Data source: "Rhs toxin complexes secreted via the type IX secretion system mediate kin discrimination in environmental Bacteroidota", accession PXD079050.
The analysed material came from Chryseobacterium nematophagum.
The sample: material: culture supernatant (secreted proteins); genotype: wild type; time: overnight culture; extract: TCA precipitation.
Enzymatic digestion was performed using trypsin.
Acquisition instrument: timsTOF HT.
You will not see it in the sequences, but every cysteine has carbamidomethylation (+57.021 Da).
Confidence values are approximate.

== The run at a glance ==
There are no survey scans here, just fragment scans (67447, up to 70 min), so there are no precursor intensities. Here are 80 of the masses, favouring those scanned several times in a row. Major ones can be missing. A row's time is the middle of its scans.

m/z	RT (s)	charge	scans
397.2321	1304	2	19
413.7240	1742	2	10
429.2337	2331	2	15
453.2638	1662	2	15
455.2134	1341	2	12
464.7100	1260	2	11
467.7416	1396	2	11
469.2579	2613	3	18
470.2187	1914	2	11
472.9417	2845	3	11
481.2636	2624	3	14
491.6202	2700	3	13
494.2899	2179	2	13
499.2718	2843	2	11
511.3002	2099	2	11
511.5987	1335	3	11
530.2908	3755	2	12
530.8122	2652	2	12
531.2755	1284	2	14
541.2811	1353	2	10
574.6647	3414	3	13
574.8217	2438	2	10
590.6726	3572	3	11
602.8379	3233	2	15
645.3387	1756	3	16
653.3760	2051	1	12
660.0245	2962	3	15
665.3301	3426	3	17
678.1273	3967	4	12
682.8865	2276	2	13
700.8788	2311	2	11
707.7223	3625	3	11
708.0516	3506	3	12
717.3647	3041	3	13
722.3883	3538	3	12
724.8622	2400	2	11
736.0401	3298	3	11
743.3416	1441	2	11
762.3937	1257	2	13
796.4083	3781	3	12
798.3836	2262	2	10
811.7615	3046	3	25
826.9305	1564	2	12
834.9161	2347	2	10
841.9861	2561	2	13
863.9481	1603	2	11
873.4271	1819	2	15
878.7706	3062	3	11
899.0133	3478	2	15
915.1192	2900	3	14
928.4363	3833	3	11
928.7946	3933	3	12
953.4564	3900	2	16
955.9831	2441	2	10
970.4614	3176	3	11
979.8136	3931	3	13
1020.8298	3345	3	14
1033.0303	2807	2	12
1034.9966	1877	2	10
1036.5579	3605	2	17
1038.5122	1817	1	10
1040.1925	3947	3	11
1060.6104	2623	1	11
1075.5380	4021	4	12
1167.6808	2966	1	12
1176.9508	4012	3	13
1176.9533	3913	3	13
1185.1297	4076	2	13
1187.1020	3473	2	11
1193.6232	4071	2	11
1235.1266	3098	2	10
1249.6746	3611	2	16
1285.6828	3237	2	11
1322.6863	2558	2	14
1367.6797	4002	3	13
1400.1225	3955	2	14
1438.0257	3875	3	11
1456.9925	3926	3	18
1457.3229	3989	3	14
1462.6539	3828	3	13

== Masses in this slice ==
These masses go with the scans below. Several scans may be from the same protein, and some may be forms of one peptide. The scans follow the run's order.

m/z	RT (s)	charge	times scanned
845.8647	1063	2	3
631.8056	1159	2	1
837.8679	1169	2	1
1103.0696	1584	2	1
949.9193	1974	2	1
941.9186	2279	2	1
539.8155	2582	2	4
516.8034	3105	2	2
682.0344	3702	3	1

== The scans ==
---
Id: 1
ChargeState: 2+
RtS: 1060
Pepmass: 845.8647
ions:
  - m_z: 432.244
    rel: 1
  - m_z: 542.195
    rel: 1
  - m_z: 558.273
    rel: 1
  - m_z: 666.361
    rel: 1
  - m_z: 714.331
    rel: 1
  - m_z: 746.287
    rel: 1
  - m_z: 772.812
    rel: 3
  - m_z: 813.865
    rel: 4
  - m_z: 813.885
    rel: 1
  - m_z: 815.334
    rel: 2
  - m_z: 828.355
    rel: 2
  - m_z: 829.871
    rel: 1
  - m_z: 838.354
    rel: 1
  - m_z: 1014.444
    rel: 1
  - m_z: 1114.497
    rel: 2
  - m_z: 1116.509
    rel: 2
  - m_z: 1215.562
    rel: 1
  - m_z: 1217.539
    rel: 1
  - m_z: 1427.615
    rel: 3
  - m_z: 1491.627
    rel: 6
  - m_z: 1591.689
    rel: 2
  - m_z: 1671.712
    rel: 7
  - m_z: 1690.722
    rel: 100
Explained peaks:
1114.50	y9
1215.56	y10 +T
1491.63	y12 +M[Oxidation]E
772.81	b13^2
813.87	precursor-64^2
1690.72	precursor
Peptide call: AQM[Oxidation]ETTTSDYDREK, 90%
From: Chaperonin GroEL (groL, A0A3M7L5K1)

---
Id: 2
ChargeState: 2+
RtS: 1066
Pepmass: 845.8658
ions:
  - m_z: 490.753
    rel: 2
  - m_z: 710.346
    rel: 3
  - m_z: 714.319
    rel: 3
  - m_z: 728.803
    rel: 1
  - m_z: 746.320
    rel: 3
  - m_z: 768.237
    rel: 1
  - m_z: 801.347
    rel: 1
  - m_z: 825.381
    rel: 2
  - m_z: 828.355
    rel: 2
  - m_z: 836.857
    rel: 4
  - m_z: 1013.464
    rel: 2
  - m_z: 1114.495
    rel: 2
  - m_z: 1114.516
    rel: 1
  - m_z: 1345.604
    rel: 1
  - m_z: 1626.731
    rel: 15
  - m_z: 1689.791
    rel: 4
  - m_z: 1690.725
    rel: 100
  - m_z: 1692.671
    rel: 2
Explained peaks:
710.35	y5
825.38	y6 +D
1013.46	y8 +TS
1114.50	y9 +T
746.32	y12^2 +M[Oxidation]ET
714.32	y12-64^2
801.35	y13-18^2
836.86	precursor-18^2
1690.73	precursor
Peptide call: AQM[Oxidation]ETTTSDYDREK, 90%
From: Chaperonin GroEL (groL, A0A3M7L5K1)

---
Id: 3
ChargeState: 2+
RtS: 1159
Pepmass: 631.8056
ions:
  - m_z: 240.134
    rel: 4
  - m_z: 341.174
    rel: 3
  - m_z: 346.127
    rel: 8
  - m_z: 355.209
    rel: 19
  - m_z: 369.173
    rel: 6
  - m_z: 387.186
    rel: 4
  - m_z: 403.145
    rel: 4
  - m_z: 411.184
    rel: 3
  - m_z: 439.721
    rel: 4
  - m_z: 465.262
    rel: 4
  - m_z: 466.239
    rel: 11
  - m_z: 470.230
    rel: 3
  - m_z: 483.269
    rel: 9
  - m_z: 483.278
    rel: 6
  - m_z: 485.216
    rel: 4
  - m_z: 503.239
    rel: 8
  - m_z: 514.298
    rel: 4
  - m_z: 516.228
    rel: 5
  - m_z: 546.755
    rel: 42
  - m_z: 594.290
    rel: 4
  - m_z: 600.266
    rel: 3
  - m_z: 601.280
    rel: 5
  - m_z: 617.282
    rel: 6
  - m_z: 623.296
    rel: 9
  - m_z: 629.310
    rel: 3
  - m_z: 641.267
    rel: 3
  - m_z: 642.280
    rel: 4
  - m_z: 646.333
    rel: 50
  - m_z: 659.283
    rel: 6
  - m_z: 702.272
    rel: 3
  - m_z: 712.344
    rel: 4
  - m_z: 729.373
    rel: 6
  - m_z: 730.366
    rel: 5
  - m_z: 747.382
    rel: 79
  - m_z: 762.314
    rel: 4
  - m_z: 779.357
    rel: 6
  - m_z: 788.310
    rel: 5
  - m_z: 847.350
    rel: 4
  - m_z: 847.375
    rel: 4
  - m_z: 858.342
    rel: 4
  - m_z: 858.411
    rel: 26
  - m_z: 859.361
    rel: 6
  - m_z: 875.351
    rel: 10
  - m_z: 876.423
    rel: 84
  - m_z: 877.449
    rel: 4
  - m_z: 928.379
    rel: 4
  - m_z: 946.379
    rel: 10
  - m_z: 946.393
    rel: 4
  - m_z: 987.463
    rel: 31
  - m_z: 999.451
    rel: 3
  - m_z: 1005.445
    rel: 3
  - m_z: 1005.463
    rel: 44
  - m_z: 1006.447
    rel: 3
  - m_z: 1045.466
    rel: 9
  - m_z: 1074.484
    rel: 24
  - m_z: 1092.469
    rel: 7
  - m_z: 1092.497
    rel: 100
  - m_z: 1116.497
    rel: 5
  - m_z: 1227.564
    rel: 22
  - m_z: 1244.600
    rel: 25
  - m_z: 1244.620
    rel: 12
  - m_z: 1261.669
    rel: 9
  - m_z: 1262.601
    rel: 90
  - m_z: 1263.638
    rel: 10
Explained peaks:
355.21	y3 +HAK
483.27	y4 +Q
646.33	y5 +Y
747.38	y6 +T
876.42	y7 +E
1005.46	y8 +E
503.24	y8^2
1092.50	y9 +S
546.76	y9^2
387.19	b4
516.23	b5 +E
617.28	b6 +T
1045.47	b9 +YQH
1116.50	b10 +A
465.26	y4-18
466.24	y4-17
629.31	y5-17
729.37	y6-18
730.37	y6-17
858.41	y7-18
987.46	y8-18
1074.48	y9-18
594.29	y10-18^2
240.13	b3-18
369.17	b4-18
623.30	precursor-17^2
1262.60	precursor
346.13	int(SEE)
Peptide call: GLSEETYQHAK, 99%
From: Carboxymuconolactone decarboxylase family protein (D1632_15040, A0A3M7LA27)

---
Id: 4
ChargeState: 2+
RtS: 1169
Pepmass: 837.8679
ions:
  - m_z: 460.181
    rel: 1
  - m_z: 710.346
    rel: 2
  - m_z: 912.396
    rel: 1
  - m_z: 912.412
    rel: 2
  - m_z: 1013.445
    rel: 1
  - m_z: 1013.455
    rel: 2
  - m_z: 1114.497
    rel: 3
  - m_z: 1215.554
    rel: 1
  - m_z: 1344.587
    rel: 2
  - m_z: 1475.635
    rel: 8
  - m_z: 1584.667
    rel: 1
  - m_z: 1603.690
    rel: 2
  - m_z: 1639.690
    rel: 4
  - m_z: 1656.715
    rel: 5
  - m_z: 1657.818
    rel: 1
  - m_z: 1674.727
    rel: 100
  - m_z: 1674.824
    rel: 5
Against scan 1, the neutral mass is about 15.99 Da lighter. Recurring here: that scan's y9 and y10. Shifted by that mass: that scan's y12 to 1475.64.
Explained peaks:
710.35	y5
912.41	y7 +SD
1013.46	y8 +T
1114.50	y9 +T
1215.55	y10 +T
1344.59	y11 +E
1475.64	y12 +M
1603.69	y13 +Q
460.18	b4
1674.73	precursor
Peptide call: AQMETTTSDYDREK, 99%
From: Chaperonin GroEL (groL, A0A3M7L5K1)

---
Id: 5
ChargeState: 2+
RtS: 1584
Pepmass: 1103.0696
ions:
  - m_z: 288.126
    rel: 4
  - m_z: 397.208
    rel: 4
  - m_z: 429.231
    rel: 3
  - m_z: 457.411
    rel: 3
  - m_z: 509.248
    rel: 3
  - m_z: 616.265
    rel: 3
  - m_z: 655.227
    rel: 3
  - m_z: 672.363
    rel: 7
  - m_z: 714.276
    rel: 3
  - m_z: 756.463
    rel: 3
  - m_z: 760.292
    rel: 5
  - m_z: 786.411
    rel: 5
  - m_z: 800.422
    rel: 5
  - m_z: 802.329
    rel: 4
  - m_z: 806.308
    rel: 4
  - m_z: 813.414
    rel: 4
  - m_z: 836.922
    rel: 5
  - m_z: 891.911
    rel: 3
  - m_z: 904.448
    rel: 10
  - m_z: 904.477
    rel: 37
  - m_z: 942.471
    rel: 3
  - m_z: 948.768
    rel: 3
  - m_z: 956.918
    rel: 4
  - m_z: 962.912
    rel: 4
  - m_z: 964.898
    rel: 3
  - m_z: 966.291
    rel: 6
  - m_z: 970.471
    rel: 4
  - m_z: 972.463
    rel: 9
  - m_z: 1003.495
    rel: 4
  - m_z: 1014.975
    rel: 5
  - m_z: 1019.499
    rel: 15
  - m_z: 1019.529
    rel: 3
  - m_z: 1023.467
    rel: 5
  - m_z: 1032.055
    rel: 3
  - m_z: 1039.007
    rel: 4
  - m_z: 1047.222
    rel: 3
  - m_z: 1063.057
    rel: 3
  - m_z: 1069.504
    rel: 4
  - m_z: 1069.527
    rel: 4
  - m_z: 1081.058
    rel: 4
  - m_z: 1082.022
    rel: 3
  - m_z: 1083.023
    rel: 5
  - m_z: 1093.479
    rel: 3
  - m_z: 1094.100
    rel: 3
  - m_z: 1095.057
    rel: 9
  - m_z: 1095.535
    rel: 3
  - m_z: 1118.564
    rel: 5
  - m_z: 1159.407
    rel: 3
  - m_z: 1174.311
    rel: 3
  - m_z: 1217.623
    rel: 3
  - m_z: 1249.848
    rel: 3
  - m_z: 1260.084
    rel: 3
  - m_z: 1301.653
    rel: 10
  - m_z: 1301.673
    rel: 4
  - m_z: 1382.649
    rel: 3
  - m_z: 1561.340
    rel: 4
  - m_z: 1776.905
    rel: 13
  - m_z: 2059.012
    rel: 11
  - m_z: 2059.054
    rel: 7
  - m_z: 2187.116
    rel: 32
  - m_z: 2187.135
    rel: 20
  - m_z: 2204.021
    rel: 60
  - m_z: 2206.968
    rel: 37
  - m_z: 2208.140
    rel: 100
Explained peaks:
904.48	y9
1019.50	y10 +N[Deamidated]
1118.56	y11 +V
1217.62	y12 +V
1776.91	y17
429.23	b4
672.36	b6 +KD
786.41	b7 +N
1301.65	b12
2059.01	b20
970.47	b9-18
Peptide call: VTIDKDNTTVVN[Deamidated]GGGEESKIK, 90%
From: Chaperonin GroEL (groL, A0A3M7L5K1)

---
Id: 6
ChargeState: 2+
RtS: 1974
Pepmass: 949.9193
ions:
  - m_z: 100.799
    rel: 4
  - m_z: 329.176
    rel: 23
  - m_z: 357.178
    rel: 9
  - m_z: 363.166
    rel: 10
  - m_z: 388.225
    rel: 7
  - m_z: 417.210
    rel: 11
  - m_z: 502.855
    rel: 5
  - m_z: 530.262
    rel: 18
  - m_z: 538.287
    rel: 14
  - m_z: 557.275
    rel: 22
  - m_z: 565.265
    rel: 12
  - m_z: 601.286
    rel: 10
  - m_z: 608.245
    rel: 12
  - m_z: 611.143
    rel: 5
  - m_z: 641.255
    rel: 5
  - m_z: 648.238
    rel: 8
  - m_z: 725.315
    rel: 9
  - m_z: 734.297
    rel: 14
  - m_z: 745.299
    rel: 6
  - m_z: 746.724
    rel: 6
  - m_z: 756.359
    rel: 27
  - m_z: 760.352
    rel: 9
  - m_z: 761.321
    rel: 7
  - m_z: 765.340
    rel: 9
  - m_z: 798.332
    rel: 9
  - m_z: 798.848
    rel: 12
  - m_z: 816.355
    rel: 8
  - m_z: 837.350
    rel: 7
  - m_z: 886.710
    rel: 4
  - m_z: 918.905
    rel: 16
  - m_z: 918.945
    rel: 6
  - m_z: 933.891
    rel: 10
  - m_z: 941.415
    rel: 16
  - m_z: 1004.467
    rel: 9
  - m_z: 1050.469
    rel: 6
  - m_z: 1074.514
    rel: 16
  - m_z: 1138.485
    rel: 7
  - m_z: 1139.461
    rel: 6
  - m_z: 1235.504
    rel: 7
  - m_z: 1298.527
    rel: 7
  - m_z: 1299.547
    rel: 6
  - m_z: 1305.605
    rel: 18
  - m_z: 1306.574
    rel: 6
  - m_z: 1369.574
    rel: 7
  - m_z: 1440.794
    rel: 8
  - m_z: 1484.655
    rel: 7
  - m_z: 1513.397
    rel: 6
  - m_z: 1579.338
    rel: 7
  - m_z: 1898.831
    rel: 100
Explained peaks:
760.35	y6
1138.49	y9 +AFC
1298.53	y10 +C
1369.57	y11 +A
798.85	y13^2 +IN
530.26	b5
601.29	b6 +A
761.32	b7 +C
1139.46	b10 +AFC
641.26	y10-17^2
1235.50	b11-17
941.42	precursor-17^2
Peptide call: SSQINACAFCLDM[Oxidation]HTK, 90%
From: Carboxymuconolactone decarboxylase family protein (D1632_15040, A0A3M7LA27)

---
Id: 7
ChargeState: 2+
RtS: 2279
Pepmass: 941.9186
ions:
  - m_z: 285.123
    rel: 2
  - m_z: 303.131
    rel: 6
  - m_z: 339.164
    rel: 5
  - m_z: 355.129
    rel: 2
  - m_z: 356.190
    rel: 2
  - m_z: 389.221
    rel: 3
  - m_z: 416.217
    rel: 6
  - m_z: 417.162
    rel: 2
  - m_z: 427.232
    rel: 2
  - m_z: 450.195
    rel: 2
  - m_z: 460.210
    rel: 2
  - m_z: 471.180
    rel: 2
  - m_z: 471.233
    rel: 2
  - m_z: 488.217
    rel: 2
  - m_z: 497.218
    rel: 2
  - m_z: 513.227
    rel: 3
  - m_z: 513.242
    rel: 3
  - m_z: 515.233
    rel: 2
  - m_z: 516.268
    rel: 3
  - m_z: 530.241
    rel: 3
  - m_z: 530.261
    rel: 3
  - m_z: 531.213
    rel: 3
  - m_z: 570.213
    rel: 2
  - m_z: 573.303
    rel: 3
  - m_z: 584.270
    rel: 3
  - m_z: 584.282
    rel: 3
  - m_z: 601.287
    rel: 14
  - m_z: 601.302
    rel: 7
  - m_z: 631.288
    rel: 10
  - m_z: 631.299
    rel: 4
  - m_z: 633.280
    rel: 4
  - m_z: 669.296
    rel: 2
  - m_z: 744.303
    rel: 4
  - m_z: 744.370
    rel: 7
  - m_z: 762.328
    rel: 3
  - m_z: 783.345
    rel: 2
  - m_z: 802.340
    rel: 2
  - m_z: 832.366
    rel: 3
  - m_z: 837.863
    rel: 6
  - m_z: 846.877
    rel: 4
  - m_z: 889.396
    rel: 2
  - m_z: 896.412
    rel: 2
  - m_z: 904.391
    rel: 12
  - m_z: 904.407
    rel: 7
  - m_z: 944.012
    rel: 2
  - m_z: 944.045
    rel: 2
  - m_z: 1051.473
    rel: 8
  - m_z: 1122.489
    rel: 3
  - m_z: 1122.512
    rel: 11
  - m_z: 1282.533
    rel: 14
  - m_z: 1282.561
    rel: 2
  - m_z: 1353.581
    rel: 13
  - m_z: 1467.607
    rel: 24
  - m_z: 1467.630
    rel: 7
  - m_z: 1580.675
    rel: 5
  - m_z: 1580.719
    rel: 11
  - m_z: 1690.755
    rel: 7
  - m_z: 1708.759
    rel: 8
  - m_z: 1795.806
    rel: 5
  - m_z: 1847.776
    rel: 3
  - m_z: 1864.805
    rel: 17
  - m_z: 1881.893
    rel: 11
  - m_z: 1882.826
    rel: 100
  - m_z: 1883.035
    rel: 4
Relative to scan 6, this peptide measures about 16.00 Da lighter. Shared peaks include that scan's b5 and b6. Moved by the same mass: scan 6's y10 to 1282.53, y11 to 1353.58.
Explained peaks:
516.27	y4
631.29	y5 +D
744.37	y6 +L
904.41	y7 +C
1051.47	y8 +F
1122.51	y9 +A
1282.53	y10 +C
1353.58	y11 +A
1467.61	y12 +N
1580.72	y13 +I
1708.76	y14 +Q
1795.81	y15 +S
303.13	b3 +SSQ
416.22	b4 +I
530.26	b5 +N
601.29	b6 +A
832.37	b8 +CA
1690.76	y14-18
889.40	y15-18^2
285.12	b3-18
513.23	b5-17
584.27	b6-17
744.30	b7-17
573.30	a6
1882.83	precursor
427.23	int(QINA)
497.22	int(LDMH)
Peptide call: SSQINACAFCLDMHTK, 99%
From: Carboxymuconolactone decarboxylase family protein (D1632_15040, A0A3M7LA27)

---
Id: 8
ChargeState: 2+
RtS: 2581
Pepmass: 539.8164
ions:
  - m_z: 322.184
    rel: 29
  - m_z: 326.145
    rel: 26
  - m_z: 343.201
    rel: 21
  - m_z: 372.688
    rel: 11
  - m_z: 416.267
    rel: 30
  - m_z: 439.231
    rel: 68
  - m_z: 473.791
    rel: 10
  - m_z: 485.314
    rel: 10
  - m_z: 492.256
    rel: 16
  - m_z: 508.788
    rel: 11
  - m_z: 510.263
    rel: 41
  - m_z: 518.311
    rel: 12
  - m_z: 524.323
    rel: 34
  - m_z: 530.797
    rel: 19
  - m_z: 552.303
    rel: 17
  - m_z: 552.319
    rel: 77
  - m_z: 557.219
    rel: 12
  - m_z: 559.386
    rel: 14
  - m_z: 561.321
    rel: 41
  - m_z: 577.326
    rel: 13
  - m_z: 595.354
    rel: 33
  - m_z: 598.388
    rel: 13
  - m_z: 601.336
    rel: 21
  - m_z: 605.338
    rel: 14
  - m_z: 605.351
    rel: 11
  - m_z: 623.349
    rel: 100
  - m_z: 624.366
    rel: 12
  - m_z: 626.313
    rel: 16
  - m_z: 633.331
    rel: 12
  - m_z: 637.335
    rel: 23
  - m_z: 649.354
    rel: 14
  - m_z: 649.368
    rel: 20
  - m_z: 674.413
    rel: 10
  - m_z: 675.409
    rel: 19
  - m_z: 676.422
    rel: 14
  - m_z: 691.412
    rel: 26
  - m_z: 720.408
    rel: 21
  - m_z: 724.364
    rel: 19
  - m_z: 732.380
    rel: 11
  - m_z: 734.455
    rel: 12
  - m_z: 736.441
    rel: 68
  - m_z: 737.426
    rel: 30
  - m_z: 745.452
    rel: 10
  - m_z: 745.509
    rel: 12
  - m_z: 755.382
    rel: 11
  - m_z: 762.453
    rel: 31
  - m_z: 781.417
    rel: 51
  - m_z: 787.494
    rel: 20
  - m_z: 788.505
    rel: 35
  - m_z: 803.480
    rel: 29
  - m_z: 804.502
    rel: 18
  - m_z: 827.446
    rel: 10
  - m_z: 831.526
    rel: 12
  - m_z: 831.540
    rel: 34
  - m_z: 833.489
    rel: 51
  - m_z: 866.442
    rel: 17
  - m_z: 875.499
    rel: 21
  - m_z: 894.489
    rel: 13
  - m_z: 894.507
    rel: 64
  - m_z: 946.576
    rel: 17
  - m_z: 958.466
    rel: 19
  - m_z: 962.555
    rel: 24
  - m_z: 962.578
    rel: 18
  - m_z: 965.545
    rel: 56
Explained peaks:
343.20	y4
781.42	y8
894.51	y9 +I
965.55	y10 +A
623.35	b6
736.44	b7 +L
833.49	b8 +P
946.58	b9 +I
473.79	b9^2
605.34	b6-18
595.35	a6
326.15	int(STH)
439.23	int(ISTH)
Peptide call: IAISTHLPIGG, 99%
From: Carboxymuconolactone decarboxylase family protein (D1632_15040, A0A3M7LA27)

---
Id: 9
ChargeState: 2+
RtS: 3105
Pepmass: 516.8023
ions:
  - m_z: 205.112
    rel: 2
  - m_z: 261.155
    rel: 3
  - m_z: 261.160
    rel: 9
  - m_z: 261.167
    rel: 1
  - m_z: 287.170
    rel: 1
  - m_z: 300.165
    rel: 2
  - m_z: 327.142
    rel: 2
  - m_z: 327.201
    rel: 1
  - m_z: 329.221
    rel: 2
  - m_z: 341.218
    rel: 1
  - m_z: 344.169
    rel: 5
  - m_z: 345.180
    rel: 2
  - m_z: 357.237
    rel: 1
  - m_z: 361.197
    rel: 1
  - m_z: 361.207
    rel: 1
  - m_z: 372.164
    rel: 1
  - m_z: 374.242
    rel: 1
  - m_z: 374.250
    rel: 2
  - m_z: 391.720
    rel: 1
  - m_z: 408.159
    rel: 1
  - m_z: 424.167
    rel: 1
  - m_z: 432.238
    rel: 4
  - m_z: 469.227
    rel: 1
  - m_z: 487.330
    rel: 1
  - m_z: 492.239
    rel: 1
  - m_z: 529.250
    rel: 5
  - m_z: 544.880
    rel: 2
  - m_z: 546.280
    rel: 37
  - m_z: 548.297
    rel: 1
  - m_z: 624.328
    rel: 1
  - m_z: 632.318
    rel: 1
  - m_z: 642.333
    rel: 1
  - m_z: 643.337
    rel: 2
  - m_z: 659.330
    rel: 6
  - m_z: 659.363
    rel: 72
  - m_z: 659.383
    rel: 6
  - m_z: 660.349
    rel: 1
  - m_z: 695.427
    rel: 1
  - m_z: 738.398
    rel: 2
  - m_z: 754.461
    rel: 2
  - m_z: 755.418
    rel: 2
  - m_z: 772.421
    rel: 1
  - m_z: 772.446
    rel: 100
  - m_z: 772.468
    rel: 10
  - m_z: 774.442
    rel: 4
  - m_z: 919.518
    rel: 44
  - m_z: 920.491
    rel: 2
Explained peaks:
361.20	y2 +WR
432.24	y3 +A
546.28	y4 +N
659.36	y5 +L
772.45	y6 +L
919.52	y7 +F
261.16	b2 +IF
374.24	b3 +L
487.33	b4 +L
344.17	y2-17
529.25	y4-17
642.33	y5-17
755.42	y6-17
341.22	int(LLN)
372.16	int(NAW)
Peptide call: IFLLNAWR, 99%
From: Carboxymuconolactone decarboxylase family protein (D1632_15040, A0A3M7LA27)

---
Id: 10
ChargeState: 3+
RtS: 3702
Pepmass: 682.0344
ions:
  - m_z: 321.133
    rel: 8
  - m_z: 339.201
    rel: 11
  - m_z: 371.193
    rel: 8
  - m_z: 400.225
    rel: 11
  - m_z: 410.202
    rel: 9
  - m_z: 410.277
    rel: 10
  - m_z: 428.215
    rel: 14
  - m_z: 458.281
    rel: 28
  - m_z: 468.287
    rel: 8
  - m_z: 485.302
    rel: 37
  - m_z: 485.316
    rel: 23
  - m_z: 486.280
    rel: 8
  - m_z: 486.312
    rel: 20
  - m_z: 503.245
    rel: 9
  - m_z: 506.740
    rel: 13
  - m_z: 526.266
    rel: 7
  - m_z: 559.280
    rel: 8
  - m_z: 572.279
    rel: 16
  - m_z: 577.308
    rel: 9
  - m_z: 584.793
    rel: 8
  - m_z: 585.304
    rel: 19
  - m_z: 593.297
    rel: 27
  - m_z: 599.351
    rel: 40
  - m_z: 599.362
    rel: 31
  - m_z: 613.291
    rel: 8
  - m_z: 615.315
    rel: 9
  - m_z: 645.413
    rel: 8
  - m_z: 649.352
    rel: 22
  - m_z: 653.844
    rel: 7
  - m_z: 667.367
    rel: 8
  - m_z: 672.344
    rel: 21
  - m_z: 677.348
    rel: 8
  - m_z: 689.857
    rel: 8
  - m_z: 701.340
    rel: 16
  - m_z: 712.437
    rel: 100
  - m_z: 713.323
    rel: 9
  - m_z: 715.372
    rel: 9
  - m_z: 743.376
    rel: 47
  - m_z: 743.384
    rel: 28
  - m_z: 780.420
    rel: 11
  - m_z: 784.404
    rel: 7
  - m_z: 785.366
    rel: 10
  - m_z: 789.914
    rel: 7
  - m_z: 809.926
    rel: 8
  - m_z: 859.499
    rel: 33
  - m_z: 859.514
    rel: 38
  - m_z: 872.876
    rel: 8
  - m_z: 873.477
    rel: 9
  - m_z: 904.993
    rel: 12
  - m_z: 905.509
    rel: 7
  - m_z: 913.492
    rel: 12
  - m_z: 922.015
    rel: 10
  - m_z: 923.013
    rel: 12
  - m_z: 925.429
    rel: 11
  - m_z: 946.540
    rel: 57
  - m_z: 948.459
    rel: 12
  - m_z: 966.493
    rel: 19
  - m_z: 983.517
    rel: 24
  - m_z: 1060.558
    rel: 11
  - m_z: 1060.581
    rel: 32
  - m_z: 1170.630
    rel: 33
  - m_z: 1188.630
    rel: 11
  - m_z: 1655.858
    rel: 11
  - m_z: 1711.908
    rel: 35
Explained peaks:
485.30	y4
599.35	y5 +N
712.44	y6 +L
859.50	y7 +F
946.54	y8 +S
1060.58	y9 +N
1188.63	y10 +Q
486.28	b5
615.32	b6 +E
672.34	b7 +G
743.38	b8 +A
468.29	y4-17
1170.63	y10-18
1711.91	y16-17
966.49	b10-18
458.28	a5
339.20	int(PLQ)
371.19	int(LEGA)
Peptide call: AMLGLEGALQNSFLNPLQK, 99%
From: Carboxymuconolactone decarboxylase family protein (D1632_15040, A0A3M7LA27)

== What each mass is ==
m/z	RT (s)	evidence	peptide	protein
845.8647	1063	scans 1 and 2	AQM[Oxidation]ETTTSDYDREK	groL
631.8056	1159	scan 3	GLSEETYQHAK	Carboxymuconolactone decarboxylase family protein (A0A3M7LA27)
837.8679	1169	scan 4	AQMETTTSDYDREK	groL
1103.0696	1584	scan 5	VTIDKDNTTVVN[Deamidated]GGGEESKIK	groL
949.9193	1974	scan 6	SSQINACAFCLDM[Oxidation]HTK	Carboxymuconolactone decarboxylase family protein (A0A3M7LA27)
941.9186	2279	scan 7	SSQINACAFCLDMHTK	Carboxymuconolactone decarboxylase family protein (A0A3M7LA27)
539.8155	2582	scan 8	IAISTHLPIGG	Carboxymuconolactone decarboxylase family protein (A0A3M7LA27)
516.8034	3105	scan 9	IFLLNAWR	Carboxymuconolactone decarboxylase family protein (A0A3M7LA27)
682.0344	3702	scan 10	AMLGLEGALQNSFLNPLQK	Carboxymuconolactone decarboxylase family protein (A0A3M7LA27)

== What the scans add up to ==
- Scans 1, 2, 4 and 5: 2 peptides of Chaperonin GroEL (groL, A0A3M7L5K1). These scans cover residues 323-343 and 351-364 of its 541 residues.
- Scans 3, 6, 7, 8, 9 and 10: 5 peptides of Carboxymuconolactone decarboxylase family protein (D1632_15040, A0A3M7LA27). These scans cover residues 17-35, 42-57, 69-76, 103-113 and 137-147 of its 147 residues.